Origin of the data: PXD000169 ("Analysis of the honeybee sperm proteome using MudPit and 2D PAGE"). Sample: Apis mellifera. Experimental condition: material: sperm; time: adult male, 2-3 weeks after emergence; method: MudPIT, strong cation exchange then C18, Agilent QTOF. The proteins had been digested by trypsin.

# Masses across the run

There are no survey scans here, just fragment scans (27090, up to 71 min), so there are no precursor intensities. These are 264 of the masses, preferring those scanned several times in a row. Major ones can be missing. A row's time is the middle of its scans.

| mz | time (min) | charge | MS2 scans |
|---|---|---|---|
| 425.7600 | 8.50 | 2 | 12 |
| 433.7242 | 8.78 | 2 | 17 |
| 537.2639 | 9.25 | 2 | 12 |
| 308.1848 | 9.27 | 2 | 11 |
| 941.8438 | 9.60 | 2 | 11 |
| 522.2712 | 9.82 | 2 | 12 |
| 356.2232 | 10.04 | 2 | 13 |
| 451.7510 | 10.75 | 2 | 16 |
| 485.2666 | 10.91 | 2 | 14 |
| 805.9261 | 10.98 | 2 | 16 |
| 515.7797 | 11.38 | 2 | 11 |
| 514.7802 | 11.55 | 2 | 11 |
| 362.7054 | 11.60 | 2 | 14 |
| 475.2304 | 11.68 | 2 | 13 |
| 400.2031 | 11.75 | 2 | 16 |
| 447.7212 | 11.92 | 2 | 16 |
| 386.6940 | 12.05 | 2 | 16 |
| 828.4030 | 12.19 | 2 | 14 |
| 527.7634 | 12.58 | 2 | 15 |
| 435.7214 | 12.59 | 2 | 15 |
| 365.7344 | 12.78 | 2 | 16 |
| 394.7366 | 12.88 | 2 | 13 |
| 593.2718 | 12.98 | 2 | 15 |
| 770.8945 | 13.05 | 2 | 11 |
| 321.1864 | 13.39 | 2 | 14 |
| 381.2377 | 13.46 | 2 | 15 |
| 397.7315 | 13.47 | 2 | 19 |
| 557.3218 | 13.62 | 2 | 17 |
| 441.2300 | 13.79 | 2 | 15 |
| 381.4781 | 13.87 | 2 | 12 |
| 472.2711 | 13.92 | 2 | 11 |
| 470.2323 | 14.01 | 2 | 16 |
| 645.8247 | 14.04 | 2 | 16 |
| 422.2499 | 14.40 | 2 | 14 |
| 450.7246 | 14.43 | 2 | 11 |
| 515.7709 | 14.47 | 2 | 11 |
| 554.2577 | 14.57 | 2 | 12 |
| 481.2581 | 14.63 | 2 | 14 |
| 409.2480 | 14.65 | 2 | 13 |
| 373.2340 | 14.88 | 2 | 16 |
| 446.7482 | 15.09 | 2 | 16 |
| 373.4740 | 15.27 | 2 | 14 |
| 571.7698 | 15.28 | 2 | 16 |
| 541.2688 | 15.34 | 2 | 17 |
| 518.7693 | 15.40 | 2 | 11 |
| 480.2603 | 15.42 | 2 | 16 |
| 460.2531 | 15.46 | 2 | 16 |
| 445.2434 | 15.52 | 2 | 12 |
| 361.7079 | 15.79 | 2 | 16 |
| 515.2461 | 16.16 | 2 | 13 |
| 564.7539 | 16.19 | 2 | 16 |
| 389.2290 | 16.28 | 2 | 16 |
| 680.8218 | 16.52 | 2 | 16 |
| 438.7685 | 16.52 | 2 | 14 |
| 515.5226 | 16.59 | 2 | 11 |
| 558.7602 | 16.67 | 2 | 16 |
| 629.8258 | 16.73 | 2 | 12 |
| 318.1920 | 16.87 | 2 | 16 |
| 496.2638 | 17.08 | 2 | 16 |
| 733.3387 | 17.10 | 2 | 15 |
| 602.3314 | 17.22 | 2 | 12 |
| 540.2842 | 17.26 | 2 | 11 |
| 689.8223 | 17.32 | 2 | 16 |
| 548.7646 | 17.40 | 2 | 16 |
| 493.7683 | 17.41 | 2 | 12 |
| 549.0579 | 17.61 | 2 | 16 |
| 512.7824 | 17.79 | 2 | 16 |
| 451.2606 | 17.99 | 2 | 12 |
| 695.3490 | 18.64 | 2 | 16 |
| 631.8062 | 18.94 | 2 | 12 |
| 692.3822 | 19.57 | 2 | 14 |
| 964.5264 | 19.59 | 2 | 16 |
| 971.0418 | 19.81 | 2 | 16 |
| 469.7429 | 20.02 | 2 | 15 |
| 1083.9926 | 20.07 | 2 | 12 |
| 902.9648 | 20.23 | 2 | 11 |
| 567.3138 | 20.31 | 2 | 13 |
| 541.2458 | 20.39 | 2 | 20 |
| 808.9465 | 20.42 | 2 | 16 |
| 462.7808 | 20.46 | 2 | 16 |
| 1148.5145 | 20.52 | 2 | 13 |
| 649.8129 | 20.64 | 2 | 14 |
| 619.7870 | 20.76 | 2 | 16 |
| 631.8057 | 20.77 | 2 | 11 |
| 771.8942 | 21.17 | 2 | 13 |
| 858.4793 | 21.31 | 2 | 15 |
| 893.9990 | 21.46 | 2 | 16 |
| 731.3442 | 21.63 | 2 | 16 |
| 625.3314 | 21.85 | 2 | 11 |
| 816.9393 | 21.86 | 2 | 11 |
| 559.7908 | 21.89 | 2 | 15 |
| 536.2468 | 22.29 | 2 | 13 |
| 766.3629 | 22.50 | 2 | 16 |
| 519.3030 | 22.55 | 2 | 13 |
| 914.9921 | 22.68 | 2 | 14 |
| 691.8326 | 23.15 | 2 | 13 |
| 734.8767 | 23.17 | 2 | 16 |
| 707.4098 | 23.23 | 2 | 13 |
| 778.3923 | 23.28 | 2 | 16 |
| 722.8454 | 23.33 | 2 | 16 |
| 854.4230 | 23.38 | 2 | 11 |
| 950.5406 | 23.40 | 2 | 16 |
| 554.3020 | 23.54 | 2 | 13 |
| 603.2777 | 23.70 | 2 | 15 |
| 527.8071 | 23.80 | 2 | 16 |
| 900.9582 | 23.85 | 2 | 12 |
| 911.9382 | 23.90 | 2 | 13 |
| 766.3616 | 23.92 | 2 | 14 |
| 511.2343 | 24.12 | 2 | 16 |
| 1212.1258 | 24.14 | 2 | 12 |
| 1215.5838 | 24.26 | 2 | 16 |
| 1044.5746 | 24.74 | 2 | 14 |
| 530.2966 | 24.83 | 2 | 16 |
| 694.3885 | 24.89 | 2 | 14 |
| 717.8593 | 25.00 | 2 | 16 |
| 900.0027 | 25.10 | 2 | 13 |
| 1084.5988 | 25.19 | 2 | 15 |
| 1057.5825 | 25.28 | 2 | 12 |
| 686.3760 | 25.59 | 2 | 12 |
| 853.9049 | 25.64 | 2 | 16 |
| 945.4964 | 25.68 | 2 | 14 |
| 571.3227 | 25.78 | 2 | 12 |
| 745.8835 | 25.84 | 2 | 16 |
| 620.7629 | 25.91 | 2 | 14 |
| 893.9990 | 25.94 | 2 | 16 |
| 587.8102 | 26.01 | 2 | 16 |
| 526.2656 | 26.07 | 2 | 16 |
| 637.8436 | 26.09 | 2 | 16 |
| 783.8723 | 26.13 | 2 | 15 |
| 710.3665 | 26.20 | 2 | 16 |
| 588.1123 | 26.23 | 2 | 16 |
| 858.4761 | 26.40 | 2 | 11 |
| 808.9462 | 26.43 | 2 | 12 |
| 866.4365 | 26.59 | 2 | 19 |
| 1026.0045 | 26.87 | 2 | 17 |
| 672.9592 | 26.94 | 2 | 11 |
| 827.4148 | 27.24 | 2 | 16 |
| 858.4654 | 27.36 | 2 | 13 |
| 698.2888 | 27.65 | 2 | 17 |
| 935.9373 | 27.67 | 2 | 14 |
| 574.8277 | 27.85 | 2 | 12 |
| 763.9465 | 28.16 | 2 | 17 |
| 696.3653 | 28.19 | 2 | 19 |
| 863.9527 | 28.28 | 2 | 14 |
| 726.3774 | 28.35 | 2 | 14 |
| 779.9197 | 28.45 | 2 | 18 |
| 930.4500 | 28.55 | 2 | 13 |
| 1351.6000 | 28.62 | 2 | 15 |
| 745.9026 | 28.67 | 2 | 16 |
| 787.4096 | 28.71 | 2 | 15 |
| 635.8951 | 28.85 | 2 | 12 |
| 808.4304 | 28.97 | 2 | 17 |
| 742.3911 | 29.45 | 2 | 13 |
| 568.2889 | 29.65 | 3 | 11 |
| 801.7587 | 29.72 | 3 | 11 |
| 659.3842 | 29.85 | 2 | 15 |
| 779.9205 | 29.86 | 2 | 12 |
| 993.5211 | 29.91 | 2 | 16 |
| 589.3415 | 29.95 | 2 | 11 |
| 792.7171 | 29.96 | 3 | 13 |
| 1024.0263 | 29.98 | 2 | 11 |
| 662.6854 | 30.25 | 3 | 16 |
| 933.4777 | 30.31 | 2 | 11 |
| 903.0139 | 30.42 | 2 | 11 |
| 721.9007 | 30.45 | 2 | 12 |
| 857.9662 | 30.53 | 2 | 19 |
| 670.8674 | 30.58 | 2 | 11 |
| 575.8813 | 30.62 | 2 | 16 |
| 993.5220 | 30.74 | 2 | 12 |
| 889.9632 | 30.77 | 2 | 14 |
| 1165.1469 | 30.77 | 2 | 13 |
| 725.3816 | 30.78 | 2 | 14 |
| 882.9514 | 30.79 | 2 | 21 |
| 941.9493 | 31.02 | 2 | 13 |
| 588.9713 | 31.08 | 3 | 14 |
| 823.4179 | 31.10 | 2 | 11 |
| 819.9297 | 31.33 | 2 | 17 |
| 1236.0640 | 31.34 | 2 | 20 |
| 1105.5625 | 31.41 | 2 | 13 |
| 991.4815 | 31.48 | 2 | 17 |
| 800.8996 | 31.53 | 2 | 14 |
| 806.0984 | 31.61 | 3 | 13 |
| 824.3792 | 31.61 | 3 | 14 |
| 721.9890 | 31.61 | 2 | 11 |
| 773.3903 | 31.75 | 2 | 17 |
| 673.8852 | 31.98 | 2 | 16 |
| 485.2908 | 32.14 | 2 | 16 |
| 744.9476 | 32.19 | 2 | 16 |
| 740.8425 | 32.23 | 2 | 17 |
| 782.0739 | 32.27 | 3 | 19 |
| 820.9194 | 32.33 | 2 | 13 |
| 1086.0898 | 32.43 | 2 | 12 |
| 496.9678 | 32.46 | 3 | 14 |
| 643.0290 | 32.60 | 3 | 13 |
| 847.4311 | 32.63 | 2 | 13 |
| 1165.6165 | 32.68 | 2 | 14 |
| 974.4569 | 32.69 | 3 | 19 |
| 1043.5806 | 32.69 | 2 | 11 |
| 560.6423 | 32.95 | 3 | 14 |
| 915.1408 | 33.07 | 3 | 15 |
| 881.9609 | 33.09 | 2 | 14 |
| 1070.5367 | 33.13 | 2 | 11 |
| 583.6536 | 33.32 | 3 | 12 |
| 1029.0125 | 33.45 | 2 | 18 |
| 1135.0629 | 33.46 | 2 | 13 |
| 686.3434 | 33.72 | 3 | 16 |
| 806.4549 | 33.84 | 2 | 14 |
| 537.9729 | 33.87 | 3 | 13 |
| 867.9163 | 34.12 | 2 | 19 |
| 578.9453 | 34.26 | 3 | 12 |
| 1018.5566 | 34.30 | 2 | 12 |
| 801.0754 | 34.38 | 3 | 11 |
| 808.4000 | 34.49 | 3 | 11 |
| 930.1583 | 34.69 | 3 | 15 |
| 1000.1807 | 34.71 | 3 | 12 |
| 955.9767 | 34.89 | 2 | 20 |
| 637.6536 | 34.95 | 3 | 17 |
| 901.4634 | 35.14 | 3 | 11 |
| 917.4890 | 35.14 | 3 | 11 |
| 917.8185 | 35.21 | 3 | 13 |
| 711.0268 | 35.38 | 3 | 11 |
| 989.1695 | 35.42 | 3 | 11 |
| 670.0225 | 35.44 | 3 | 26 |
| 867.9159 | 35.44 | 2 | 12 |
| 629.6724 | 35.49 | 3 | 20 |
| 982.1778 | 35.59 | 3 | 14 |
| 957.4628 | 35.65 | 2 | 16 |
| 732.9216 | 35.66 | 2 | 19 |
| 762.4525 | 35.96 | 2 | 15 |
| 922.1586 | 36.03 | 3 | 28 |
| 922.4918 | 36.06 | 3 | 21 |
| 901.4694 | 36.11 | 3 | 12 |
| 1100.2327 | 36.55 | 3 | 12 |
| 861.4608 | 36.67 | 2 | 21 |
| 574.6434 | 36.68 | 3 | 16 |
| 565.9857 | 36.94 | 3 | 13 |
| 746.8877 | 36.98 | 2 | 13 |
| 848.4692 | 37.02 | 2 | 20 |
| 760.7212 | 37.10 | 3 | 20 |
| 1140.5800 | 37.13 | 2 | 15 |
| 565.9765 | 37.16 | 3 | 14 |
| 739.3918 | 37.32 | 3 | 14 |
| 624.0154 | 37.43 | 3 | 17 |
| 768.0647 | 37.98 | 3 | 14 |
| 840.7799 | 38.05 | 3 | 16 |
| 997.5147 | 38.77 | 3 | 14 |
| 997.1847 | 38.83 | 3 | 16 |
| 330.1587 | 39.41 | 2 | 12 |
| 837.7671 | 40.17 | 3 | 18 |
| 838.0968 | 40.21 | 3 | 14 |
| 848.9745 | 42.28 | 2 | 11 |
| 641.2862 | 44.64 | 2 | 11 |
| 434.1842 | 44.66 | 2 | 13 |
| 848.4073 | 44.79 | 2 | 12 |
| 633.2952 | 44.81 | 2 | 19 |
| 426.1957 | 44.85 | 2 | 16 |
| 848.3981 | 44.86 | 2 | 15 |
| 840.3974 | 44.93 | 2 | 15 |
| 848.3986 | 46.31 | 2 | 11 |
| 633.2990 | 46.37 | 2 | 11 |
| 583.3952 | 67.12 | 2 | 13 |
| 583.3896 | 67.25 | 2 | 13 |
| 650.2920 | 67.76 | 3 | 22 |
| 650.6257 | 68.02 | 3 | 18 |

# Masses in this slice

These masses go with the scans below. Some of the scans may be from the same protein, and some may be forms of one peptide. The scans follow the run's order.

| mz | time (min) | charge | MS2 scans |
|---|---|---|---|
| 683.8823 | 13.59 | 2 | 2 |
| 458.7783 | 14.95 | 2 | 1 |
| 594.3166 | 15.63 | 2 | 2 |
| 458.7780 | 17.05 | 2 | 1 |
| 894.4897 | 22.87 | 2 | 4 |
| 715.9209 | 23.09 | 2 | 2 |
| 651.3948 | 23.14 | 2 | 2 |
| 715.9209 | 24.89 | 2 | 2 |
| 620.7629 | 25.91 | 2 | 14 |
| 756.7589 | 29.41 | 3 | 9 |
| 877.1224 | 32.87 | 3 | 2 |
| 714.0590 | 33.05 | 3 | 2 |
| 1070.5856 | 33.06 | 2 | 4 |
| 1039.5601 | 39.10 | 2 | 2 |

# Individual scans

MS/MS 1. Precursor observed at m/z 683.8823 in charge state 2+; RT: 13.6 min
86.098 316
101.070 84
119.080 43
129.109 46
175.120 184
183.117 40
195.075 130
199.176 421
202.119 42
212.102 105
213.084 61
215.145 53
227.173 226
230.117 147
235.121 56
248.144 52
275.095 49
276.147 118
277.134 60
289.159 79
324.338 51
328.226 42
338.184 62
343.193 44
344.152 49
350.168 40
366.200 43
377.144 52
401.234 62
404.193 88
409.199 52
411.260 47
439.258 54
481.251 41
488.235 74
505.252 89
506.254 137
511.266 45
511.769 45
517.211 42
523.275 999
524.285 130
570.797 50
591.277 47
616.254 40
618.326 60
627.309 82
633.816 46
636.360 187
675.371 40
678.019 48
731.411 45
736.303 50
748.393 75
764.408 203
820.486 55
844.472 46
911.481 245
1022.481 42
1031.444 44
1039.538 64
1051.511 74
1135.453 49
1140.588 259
Call: IITQFQIPHNR
Chance of being right: 0.99
Not ruled out: n/a
Assigned peaks:
175.120 → y1
289.159 → y2
523.275 → y4
636.360 → y5
764.408 → y6
911.481 → y7
1039.538 → y8
1140.588 → y9
570.797 → y9++
227.173 → b2
328.226 → b3
731.411 → b6
844.472 → b7
409.199 → y3-NH3
506.254 → y4-NH3
1022.481 → y8-NH3
511.769 → y8-NH3++
618.326 → y10-H2O++
439.258 → b4-NH3
199.176 → a2
675.371 → precursor-NH3++
202.119 → internal TQ-CO
212.102 → internal TQ-H2O
230.117 → internal TQ
235.121 → internal PH
343.193 → internal ITQ
404.193 → internal QFQ
86.098 → imm L/I
101.070 → imm Q
524.285 → y4 M+1

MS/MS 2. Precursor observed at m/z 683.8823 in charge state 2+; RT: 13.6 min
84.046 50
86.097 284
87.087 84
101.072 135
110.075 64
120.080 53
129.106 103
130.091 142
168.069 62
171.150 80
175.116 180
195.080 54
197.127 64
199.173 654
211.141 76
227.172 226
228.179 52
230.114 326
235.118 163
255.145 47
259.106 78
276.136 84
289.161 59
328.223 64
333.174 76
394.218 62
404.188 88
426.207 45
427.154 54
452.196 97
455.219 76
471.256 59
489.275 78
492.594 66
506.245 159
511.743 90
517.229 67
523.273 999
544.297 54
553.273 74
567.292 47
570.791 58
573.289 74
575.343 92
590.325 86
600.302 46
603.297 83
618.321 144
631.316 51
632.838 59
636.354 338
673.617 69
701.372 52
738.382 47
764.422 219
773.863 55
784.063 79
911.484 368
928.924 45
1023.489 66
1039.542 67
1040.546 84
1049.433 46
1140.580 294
Same precursor as scan 1 and at about the same time. The peaks in common include scan 1's y2, y4, y5, y6, y7, y8, y9 and y9++.
Call: IITQFQIPHNR
Chance of being right: 0.99
Not ruled out: n/a
Assigned peaks:
175.116 → y1
289.161 → y2
426.207 → y3
523.273 → y4
636.354 → y5
764.422 → y6
911.484 → y7
1039.542 → y8
1140.580 → y9
570.791 → y9++
227.172 → b2
328.223 → b3
506.245 → y4-NH3
511.743 → y8-NH3++
618.321 → y10-H2O++
199.173 → a2
211.141 → internal IP
230.114 → internal TQ
235.118 → internal PH
276.136 → internal QF
404.188 → internal QFQ
84.046 → imm Q-NH3
86.097 → imm L/I
101.072 → imm Q
120.080 → imm F
228.179 → b2 M+1
1040.546 → y8 M+1

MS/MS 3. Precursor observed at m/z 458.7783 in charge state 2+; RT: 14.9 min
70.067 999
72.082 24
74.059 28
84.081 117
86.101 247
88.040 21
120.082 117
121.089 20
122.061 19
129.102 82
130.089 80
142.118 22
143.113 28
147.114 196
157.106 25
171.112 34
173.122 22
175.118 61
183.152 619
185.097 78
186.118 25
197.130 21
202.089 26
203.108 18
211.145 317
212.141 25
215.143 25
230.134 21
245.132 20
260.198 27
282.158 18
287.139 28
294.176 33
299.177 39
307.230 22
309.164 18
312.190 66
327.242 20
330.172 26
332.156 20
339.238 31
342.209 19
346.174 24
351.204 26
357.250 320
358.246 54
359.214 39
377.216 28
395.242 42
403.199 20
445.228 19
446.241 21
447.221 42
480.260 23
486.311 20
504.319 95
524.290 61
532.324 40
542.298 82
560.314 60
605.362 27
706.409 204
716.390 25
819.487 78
Call: PLTTFPIK
Chance of being right: 0.99
Not ruled out: n/a
Assigned peaks:
147.114 → y1
260.198 → y2
357.250 → y3
504.319 → y4
605.362 → y5
706.409 → y6
819.487 → y7
211.145 → b2
312.190 → b3
560.314 → b5
129.102 → y1-H2O
130.089 → y1-NH3
339.238 → y3-H2O
486.311 → y4-H2O
294.176 → b3-H2O
395.242 → b4-H2O
542.298 → b5-H2O
183.152 → a2
197.130 → internal LT-H2O
215.143 → internal LT
245.132 → internal FP
346.174 → internal TFP
447.221 → internal TTFP
70.067 → imm P
74.059 → imm T
84.081 → imm K-NH3
120.082 → imm F

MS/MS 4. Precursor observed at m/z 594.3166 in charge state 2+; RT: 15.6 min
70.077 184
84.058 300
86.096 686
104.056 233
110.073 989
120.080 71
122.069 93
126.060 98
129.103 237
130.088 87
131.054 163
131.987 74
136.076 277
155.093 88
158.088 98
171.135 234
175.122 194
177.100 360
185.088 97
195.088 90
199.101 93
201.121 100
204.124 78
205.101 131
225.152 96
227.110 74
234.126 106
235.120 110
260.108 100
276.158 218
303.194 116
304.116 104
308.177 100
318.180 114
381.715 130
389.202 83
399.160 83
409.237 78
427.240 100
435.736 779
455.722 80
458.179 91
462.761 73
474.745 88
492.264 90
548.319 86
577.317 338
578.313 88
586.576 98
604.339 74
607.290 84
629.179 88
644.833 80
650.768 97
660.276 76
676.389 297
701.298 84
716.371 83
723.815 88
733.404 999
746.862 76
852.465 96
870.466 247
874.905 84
Call: GFLHGVGMITR
Chance of being right: 0.99
Not ruled out: n/a
Assigned peaks:
175.122 → y1
276.158 → y2
577.317 → y5
676.389 → y6
733.404 → y7
870.466 → y8
435.736 → y8++
492.264 → y9++
205.101 → b2
318.180 → b3
158.088 → y1-NH3
716.371 → y7-NH3
852.465 → y8-H2O
177.100 → a2
195.088 → internal HG
308.177 → internal LHG
86.096 → imm L/I
104.056 → imm M
110.073 → imm H
120.080 → imm F
578.313 → y5 M+1

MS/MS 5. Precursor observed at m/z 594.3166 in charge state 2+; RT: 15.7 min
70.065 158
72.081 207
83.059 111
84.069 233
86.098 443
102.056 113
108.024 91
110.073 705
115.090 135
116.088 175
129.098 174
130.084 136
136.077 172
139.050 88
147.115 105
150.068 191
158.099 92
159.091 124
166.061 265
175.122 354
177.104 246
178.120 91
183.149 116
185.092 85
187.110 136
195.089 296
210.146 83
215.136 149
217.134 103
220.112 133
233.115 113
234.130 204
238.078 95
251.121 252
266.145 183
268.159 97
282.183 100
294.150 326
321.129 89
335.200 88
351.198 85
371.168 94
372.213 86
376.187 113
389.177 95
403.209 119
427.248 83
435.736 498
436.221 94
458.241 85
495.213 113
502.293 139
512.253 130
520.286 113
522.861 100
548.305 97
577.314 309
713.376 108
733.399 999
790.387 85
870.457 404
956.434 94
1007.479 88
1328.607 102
The same precursor as scan 4 and at about the same time. Shared peaks include scan 4's y1, y5, y7, y8 and y8++.
Call: GFLHGVGMITR
Chance of being right: 0.99
Not ruled out: n/a
Assigned peaks:
175.122 → y1
520.286 → y4
577.314 → y5
733.399 → y7
870.457 → y8
435.736 → y8++
512.253 → b5
372.213 → y3-NH3
502.293 → y4-H2O
177.104 → a2
195.089 → internal HG
215.136 → internal IT
294.150 → internal HGV
72.081 → imm V
86.098 → imm L/I
110.073 → imm H

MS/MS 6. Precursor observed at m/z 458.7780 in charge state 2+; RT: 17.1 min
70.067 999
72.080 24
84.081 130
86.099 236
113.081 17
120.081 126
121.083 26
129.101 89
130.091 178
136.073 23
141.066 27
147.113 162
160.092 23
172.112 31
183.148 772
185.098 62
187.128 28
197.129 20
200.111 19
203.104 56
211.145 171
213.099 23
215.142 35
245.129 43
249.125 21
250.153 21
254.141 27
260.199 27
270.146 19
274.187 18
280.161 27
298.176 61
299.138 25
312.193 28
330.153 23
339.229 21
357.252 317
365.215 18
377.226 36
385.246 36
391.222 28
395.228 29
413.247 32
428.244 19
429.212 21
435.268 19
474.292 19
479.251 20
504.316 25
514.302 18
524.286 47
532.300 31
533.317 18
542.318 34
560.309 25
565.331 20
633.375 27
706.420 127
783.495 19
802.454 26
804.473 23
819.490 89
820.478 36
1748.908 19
The same precursor as scan 3, but 2 min later. Shared peaks include that scan's b3, b5, y1, y2, y3, y4, y6 and y7.
Call: PLTTFPIK
Chance of being right: 0.99
Not ruled out: n/a
Assigned peaks:
147.113 → y1
260.199 → y2
357.252 → y3
504.316 → y4
706.420 → y6
819.490 → y7
211.145 → b2
312.193 → b3
413.247 → b4
560.309 → b5
129.101 → y1-H2O
395.228 → b4-H2O
183.148 → a2
385.246 → a4
197.129 → internal LT-H2O
203.104 → internal TT
215.142 → internal LT
245.129 → internal FP
249.125 → internal TF
70.067 → imm P
84.081 → imm K-NH3
86.099 → imm L/I
120.081 → imm F
121.083 → imm F M+1

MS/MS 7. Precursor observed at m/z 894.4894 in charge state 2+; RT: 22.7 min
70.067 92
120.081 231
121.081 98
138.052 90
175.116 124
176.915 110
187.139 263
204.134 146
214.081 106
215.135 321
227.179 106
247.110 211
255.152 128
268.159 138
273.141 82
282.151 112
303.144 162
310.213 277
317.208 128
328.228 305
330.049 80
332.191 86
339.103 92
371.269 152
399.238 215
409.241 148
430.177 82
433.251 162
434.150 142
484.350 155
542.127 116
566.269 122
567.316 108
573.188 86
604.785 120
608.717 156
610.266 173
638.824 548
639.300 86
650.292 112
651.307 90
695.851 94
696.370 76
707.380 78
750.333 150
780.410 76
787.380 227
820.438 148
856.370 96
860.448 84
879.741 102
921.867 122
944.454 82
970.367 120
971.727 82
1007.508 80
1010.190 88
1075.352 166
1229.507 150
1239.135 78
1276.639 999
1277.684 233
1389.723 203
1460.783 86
Call: TLLALPATYHTFNGLR
Chance of being right: 0.90
Not ruled out: n/a
Assigned peaks:
175.116 → y1
707.380 → y6
1007.508 → y8
1276.639 → y11
638.824 → y11++
1389.723 → y12
1460.783 → y13
215.135 → b2
328.228 → b3
310.213 → b3-H2O
187.139 → a2
70.067 → imm P
120.081 → imm F

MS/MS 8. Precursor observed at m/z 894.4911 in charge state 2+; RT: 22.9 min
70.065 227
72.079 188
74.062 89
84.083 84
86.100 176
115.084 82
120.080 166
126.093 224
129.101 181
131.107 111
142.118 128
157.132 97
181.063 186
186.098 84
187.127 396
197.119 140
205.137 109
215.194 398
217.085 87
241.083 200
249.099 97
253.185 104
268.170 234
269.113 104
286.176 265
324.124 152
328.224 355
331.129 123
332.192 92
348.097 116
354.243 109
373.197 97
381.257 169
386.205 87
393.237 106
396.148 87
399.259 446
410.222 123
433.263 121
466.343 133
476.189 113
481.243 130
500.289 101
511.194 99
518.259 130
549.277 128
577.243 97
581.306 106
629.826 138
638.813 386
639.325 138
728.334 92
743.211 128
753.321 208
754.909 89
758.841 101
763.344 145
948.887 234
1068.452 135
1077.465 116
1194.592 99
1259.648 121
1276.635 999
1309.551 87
Same precursor as scan 7 and at about the same time. The peaks in common include scan 7's b3, y11 and y11++.
Call: TLLALPATYHTFNGLR
Chance of being right: 0.60
Not ruled out: n/a
Assigned peaks:
1276.635 → y11
638.813 → y11++
328.224 → b3
399.259 → b4
581.306 → y10-H2O++
1259.648 → y11-NH3
629.826 → y11-H2O++
381.257 → b4-H2O
74.062 → a1
70.065 → imm P
120.080 → imm F
639.325 → y11++ M+1

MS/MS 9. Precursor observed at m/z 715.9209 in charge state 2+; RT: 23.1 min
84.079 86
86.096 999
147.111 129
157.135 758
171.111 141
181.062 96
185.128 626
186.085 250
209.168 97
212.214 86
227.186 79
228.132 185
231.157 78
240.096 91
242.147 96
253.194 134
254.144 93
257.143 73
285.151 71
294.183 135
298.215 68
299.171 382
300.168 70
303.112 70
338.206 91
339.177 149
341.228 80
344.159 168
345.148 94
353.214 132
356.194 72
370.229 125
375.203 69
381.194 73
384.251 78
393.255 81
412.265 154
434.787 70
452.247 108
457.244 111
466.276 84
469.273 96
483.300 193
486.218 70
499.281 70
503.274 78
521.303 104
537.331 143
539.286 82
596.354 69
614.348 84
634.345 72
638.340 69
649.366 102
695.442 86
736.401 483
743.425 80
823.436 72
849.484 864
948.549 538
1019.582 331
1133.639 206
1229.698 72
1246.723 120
Call: AIINAVLSQQVFK
Chance of being right: 0.99
Not ruled out: n/a
Assigned peaks:
147.111 → y1
294.183 → y2
393.255 → y3
521.303 → y4
649.366 → y5
736.401 → y6
849.484 → y7
948.549 → y8
1019.582 → y9
1133.639 → y10
1246.723 → y11
185.128 → b2
298.215 → b3
412.265 → b4
483.300 → b5
695.442 → b7
1229.698 → y11-NH3
466.276 → b5-NH3
157.135 → a2
171.111 → internal AV
186.085 → internal NA
228.132 → internal IN
285.151 → internal NAV
299.171 → internal INA
344.159 → internal SQQ
356.194 → internal QQV
375.203 → internal QVF
457.244 → internal LSQQ
84.079 → imm K-NH3
86.096 → imm L/I
300.168 → internal INA M+1

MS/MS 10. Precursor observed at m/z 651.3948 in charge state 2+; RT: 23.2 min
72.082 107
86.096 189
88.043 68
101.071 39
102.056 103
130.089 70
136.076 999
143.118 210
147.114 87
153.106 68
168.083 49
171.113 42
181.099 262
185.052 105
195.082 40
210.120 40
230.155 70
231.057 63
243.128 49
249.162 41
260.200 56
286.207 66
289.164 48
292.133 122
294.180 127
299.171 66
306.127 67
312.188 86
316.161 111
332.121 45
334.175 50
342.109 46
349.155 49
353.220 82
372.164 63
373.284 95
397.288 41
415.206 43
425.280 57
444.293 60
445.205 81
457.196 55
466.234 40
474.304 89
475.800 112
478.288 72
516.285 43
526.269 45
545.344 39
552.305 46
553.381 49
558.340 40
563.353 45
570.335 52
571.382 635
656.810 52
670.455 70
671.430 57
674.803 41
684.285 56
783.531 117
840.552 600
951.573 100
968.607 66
Call: GIYQGLVPTILK
Chance of being right: 0.99
Not ruled out: n/a
Assigned peaks:
147.114 → y1
260.200 → y2
373.284 → y3
571.382 → y5
670.455 → y6
783.531 → y7
840.552 → y8
968.607 → y9
171.113 → b2
334.175 → b3
130.089 → y1-NH3
553.381 → y5-H2O
951.573 → y9-NH3
475.800 → y9-H2O++
153.106 → b2-H2O
316.161 → b3-H2O
445.205 → b4-NH3
143.118 → a2
292.133 → internal YQ
294.180 → internal PTI-H2O
299.171 → internal QGL
312.188 → internal PTI
349.155 → internal YQG
425.280 → internal PTIL
72.082 → imm V
86.096 → imm L/I
101.071 → imm Q
136.076 → imm Y

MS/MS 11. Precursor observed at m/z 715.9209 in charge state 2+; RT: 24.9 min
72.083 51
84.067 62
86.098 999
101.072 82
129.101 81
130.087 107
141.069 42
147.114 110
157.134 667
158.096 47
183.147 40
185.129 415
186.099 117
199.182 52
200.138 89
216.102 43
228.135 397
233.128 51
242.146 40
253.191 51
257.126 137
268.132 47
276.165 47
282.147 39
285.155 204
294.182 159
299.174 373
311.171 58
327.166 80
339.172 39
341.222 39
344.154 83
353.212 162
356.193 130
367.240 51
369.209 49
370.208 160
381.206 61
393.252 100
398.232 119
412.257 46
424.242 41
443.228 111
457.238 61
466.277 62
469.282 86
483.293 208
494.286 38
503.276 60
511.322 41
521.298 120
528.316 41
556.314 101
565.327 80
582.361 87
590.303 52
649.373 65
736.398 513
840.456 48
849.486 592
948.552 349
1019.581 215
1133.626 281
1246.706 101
Same precursor as scan 9, but 2 min later. Recurring here: scan 9's y3, y5, y6, y7, y8, y9, y10 and y11.
Call: AIINAVLSQQVFK
Chance of being right: 0.99
Not ruled out: n/a
Assigned peaks:
147.114 → y1
294.182 → y2
393.252 → y3
649.373 → y5
736.398 → y6
849.486 → y7
948.552 → y8
1019.581 → y9
1133.626 → y10
1246.706 → y11
185.129 → b2
412.257 → b4
483.293 → b5
582.361 → b6
129.101 → y1-H2O
130.087 → y1-NH3
565.327 → b6-NH3
157.134 → a2
200.138 → internal IN-CO
216.102 → internal SQ
228.135 → internal IN
257.126 → internal QQ
285.155 → internal NAV
299.174 → internal INA
341.222 → internal IIN
344.154 → internal SQQ
356.193 → internal QQV
443.228 → internal SQQV
457.238 → internal LSQQ
72.083 → imm V
86.098 → imm L/I
101.072 → imm Q

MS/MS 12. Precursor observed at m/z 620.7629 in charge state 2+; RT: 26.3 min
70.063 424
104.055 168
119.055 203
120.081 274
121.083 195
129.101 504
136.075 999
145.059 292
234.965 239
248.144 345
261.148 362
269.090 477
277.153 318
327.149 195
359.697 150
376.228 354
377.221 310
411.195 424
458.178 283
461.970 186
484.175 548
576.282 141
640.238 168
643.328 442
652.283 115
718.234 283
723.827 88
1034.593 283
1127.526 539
Call: none found

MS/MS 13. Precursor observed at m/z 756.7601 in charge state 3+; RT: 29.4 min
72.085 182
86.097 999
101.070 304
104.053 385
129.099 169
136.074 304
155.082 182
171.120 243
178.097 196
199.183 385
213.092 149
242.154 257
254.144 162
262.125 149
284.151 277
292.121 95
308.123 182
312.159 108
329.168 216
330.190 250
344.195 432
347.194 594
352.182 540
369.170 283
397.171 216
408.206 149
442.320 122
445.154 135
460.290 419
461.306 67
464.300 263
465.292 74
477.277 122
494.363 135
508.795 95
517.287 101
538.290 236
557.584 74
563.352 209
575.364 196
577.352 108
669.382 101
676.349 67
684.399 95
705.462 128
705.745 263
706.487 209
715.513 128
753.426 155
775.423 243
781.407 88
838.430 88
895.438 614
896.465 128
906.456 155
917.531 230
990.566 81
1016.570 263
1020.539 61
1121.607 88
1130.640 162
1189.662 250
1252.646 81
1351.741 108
Call: KLPPGVLPDVMLIGSYQIEAK
Chance of being right: 0.90
Not ruled out: n/a
Assigned peaks:
347.194 → y3
460.290 → y4
838.430 → y7
895.438 → y8
1121.607 → y10
1252.646 → y11
1351.741 → y12
676.349 → y12++
705.462 → b7
917.531 → b9
1016.570 → b10
508.795 → b10++
129.099 → y1-H2O
329.168 → y3-H2O
575.364 → b6-NH3
1130.640 → b11-NH3
896.465 → b17-NH3++
254.144 → internal PGV
308.123 → internal GSY
344.195 → internal VML
86.097 → imm L/I
101.070 → imm Q
104.053 → imm M
136.074 → imm Y

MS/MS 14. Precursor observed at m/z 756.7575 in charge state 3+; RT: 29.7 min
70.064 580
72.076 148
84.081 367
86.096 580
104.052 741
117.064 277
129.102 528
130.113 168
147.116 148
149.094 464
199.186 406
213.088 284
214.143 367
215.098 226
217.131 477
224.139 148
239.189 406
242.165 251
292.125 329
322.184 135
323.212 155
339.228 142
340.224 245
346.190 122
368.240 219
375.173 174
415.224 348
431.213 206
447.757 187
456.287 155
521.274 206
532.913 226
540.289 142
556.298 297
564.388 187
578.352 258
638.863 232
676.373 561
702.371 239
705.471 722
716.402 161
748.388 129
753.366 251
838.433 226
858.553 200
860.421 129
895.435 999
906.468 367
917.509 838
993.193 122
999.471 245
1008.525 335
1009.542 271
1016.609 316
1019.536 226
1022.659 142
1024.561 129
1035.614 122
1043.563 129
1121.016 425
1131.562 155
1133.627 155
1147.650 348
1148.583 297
The same precursor as scan 13 and at about the same time. Recurring here: that scan's b7, y7 and y8.
Call: KLPPGVLPDVMLIGSYQIEAK
Chance of being right: 0.90
Not ruled out: n/a
Assigned peaks:
147.116 → y1
838.433 → y7
895.435 → y8
1008.525 → y9
676.373 → y12++
339.228 → b3
705.471 → b7
917.509 → b9
1016.609 → b10
1147.650 → b11
129.102 → y1-H2O
70.064 → imm P
84.081 → imm K-NH3
86.096 → imm L/I
104.052 → imm M
1009.542 → y9 M+1

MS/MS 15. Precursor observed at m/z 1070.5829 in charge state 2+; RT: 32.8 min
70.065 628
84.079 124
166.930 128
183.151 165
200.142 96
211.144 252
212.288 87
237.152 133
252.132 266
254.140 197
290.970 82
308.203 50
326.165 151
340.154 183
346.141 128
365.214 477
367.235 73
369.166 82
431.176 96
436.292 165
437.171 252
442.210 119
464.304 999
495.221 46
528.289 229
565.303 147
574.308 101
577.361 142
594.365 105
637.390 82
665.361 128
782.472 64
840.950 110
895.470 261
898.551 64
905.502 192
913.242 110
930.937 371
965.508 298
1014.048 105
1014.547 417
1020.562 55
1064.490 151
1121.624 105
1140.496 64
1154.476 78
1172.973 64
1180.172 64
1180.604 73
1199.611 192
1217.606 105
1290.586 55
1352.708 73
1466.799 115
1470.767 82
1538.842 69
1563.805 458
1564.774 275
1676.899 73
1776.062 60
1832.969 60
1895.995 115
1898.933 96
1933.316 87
Call: LPPGVLPDVMLIGSYQIEAK
Chance of being right: 0.90
Not ruled out: n/a
Assigned peaks:
895.470 → y8
1121.624 → y10
1466.799 → y13
1563.805 → y14
1676.899 → y15
1832.969 → y17
965.508 → y18++
1014.048 → y19++
211.144 → b2
308.203 → b3
365.214 → b4
464.304 → b5
577.361 → b6
200.142 → y2-H2O
183.151 → a2
436.292 → a5
252.132 → internal PPG
346.141 → internal DVM
367.235 → internal PGVL
70.065 → imm P
84.079 → imm K-NH3

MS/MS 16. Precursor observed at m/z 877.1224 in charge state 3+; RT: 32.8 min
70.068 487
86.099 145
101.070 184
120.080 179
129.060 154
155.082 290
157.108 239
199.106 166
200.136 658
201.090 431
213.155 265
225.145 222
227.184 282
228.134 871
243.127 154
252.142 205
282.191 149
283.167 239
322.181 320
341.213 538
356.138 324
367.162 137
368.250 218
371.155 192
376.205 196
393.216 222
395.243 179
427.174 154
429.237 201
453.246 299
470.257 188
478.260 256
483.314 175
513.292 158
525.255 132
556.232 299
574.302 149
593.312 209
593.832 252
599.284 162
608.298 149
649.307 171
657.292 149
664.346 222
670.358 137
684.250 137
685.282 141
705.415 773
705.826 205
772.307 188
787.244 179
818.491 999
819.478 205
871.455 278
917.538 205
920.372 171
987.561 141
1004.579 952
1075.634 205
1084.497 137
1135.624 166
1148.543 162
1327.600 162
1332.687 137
Call: NILEATGATPEEAEQASVIIQAAFR
Chance of being right: 0.99
Not ruled out: n/a
Assigned peaks:
322.181 → y2
393.216 → y3
705.415 → y6
818.491 → y7
917.538 → y8
1004.579 → y9
1075.634 → y10
1332.687 → y12
228.134 → b2
341.213 → b3
470.257 → b4
871.455 → b9
157.108 → y1-H2O
376.205 → y3-NH3
987.561 → y9-NH3
593.312 → y11-H2O++
593.832 → y11-NH3++
453.246 → b4-NH3
200.136 → a2
199.106 → internal TP
213.155 → internal VI
243.127 → internal LE
356.138 → internal PEE
427.174 → internal PEEA
70.068 → imm P
86.099 → imm L/I
101.070 → imm Q
120.080 → imm F

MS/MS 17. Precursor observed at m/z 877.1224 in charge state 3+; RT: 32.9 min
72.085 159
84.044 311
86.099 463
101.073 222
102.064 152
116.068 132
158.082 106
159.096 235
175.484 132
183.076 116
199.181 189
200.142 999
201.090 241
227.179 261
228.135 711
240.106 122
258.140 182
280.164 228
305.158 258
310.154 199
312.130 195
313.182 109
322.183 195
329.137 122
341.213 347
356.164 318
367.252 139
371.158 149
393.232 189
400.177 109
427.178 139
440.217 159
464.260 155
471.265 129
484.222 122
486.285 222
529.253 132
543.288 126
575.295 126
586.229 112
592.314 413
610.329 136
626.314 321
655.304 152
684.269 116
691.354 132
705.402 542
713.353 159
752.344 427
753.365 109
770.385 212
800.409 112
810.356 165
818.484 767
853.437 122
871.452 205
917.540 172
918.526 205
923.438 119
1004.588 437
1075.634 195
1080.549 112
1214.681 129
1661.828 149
The same precursor as scan 16 and at about the same time. Shared peaks include scan 16's b3, b9, y2, y6, y7, y8, y9 and y10.
Call: NILEATGATPEEAEQASVIIQAAFR
Chance of being right: 0.99
Not ruled out: n/a
Assigned peaks:
322.183 → y2
393.232 → y3
464.260 → y4
592.314 → y5
705.402 → y6
818.484 → y7
917.540 → y8
1004.588 → y9
1075.634 → y10
1661.828 → y15
1080.549 → y21++
228.135 → b2
341.213 → b3
770.385 → b8
871.452 → b9
305.158 → y2-NH3
575.295 → y5-NH3
753.365 → b8-NH3
853.437 → b9-H2O
200.142 → a2
183.076 → internal EA-H2O
199.181 → internal IL-CO
201.090 → internal EA
227.179 → internal IL
258.140 → internal ASV
313.182 → internal IQA
400.177 → internal AEQA
427.178 → internal PEEA
84.044 → imm E-H2O
86.099 → imm L/I
101.073 → imm Q

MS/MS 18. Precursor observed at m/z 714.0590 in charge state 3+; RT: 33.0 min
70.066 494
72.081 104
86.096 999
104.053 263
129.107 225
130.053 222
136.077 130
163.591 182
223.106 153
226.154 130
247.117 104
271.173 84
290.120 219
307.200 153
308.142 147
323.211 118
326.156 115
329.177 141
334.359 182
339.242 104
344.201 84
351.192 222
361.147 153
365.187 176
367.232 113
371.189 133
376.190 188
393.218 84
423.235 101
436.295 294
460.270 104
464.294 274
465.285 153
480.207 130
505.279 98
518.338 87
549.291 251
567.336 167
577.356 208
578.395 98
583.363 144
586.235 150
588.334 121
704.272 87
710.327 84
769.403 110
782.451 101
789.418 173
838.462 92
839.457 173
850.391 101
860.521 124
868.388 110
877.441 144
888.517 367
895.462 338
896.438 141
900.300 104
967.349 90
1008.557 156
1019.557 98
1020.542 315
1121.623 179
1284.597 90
The same neutral mass as scan 15, in a different charge state and at about the same time. Recurring here: scan 15's b5, b6, y8 and y10.
Call: LPPGVLPDVMLIGSYQIEAK
Chance of being right: 0.99
Not ruled out: n/a
Assigned peaks:
460.270 → y4
588.334 → y5
376.190 → y6++
838.462 → y7
895.462 → y8
1008.557 → y9
1121.623 → y10
464.294 → b5
577.356 → b6
888.517 → b9
1019.557 → b10
329.177 → y3-H2O
877.441 → y8-H2O
436.295 → a5
860.521 → a9
344.201 → internal VML
367.232 → internal PGVL
371.189 → internal QIE
70.066 → imm P
72.081 → imm V
86.096 → imm L/I
104.053 → imm M
136.077 → imm Y

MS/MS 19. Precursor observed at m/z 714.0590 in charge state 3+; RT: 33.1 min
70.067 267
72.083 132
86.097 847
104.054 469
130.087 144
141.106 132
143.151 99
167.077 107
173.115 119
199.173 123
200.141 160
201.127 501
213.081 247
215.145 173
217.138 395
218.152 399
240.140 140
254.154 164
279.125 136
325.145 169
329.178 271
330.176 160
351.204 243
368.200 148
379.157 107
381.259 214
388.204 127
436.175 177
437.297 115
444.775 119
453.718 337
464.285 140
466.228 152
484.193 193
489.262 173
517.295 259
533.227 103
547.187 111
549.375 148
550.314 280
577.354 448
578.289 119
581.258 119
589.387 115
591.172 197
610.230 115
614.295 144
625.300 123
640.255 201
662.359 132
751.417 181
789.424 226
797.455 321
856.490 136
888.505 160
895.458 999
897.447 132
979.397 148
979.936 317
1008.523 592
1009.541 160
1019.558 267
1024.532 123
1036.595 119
Same precursor as scan 18 and at about the same time. The peaks in common include scan 18's b5, b6, b9, b10 and y8.
Call: LPPGVLPDVMLIGSYQIEAK
Chance of being right: 0.90
Not ruled out: n/a
Assigned peaks:
218.152 → y2
751.417 → y6
895.458 → y8
1008.523 → y9
464.285 → b5
577.354 → b6
789.424 → b8
888.505 → b9
1019.558 → b10
130.087 → y1-NH3
200.141 → y2-H2O
201.127 → y2-NH3
329.178 → y3-H2O
330.176 → y3-NH3
549.375 → a6
351.204 → internal PPGV
379.157 → internal SYQ
436.175 → internal GSYQ
70.067 → imm P
72.083 → imm V
86.097 → imm L/I
104.054 → imm M
1009.541 → y9 M+1

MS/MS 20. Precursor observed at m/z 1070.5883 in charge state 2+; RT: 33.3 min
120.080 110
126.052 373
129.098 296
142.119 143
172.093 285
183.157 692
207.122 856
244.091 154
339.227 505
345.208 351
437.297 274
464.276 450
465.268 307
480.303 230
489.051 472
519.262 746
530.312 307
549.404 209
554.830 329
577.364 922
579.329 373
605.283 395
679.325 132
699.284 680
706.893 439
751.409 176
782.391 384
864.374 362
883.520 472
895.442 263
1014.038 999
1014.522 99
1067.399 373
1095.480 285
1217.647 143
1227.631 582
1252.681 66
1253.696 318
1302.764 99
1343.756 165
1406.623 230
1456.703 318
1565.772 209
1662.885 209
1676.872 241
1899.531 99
Same neutral mass as scan 19, in a different charge state and at about the same time. The peaks in common include that scan's b5, b6, y6 and y8.
Call: LPPGVLPDVMLIGSYQIEAK
Chance of being right: 0.90
Not ruled out: n/a
Assigned peaks:
751.409 → y6
895.442 → y8
1252.681 → y11
782.391 → y14++
1676.872 → y15
1014.038 → y19++
464.276 → b5
577.364 → b6
1302.764 → b13
129.098 → y1-H2O
1662.885 → b16-H2O

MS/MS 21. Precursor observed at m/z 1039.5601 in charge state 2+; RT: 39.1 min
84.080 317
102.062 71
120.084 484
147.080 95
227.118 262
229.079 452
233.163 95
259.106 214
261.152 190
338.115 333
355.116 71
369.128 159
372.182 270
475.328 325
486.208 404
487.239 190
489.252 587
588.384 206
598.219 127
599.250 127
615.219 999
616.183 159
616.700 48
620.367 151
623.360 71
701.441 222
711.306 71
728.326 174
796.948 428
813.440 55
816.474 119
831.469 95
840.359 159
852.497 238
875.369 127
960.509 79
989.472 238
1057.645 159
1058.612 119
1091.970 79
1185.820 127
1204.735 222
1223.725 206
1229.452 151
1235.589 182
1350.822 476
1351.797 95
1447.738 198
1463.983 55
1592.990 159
Call: [Acetyl]-ADEQELFLIEFLVDKVK
Chance of being right: 0.90
Not ruled out: n/a
Assigned peaks:
588.384 → y5
701.441 → y6
1350.822 → y11
1592.990 → y13
796.948 → y13++
229.079 → b2
615.219 → b5
728.326 → b6
875.369 → b7
831.469 → y7-NH3
960.509 → y8-NH3
852.497 → y14-NH3++
598.219 → b5-NH3
711.306 → b6-NH3
84.080 → imm K-NH3

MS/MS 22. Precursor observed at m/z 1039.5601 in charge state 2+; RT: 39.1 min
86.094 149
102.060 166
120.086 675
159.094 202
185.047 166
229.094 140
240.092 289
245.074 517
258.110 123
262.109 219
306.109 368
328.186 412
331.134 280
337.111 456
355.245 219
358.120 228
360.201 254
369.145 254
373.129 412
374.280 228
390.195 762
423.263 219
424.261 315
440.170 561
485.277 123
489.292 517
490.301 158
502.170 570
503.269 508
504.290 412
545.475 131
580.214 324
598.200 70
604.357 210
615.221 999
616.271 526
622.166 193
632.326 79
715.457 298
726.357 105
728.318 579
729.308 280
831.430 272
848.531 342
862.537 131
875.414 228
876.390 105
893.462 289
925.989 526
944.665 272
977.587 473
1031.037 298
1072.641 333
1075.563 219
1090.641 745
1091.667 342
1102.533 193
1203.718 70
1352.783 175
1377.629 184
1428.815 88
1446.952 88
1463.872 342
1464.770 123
Call: [Acetyl]-ADEQELFLIEFLVDKVK
Chance of being right: 0.99
Not ruled out: n/a
Assigned peaks:
374.280 → y3
489.292 → y4
848.531 → y7
977.587 → y8
1090.641 → y9
1203.718 → y10
1463.872 → y12
358.120 → b3
615.221 → b5
728.318 → b6
1377.629 → b11
1072.641 → y9-H2O
598.200 → b5-NH3
1031.037 → precursor-NH3++
328.186 → internal LVD
373.129 → internal DEQ
390.195 → internal ELF
502.170 → internal DEQE
86.094 → imm L/I
490.301 → y4 M+1

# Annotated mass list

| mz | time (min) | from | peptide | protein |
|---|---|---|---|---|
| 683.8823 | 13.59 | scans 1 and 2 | IITQFQIPHNR | Uncharacterized protein LOC113219320 (A0A7M7MVX3) |
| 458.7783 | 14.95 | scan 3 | PLTTFPIK | Uncharacterized protein LOC113219320 (A0A7M7MVX3) |
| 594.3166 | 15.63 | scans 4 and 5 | GFLHGVGMITR | Citrate transport protein (A0A7M7R7S9) |
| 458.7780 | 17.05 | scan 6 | PLTTFPIK | Uncharacterized protein LOC113219320 (A0A7M7MVX3) |
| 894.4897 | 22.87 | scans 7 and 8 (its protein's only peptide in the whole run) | TLLALPATYHTFNGLR | Succinate dehydrogenase cytochrome b560 subunit, mitochondrial (A0A7M7GSI5) (rests on one peptide) |
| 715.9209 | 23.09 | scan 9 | AIINAVLSQQVFK | Uncharacterized protein LOC113219320 (A0A7M7MVX3) |
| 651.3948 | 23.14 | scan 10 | GIYQGLVPTILK | Citrate transport protein (A0A7M7R7S9) |
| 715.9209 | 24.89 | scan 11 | AIINAVLSQQVFK | Uncharacterized protein LOC113219320 (A0A7M7MVX3) |
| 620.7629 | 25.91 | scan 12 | unassigned | - |
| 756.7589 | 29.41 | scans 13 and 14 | KLPPGVLPDVMLIGSYQIEAK | Uncharacterized protein LOC113219320 (A0A7M7MVX3) |
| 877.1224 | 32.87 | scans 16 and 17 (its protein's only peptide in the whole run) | NILEATGATPEEAEQASVIIQAAFR | Uncharacterized protein LOC724309 (A0A7M7L3U0) (rests on one peptide) |
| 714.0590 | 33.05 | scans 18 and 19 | LPPGVLPDVMLIGSYQIEAK | Uncharacterized protein LOC113219320 (A0A7M7MVX3) |
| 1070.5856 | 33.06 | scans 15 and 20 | LPPGVLPDVMLIGSYQIEAK | Uncharacterized protein LOC113219320 (A0A7M7MVX3) |
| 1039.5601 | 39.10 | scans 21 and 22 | [Acetyl]-ADEQELFLIEFLVDKVK | Uncharacterized protein LOC113219320 (A0A7M7MVX3) |

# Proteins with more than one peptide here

- Scans 1, 2, 3, 6, 9, 11, 13, 14, 15, 18, 19, 20, 21 and 22: 6 peptides of Uncharacterized protein LOC113219320 (LOC113219320, A0A7M7MVX3). These scans cover residues 2-18, 85-92, 98-131 and 169-179 of its 344 residues.
- Scans 4, 5 and 10: 2 peptides of Citrate transport protein (412678, A0A7M7R7S9). These scans cover residues 183-193 and 199-210 of its 329 residues.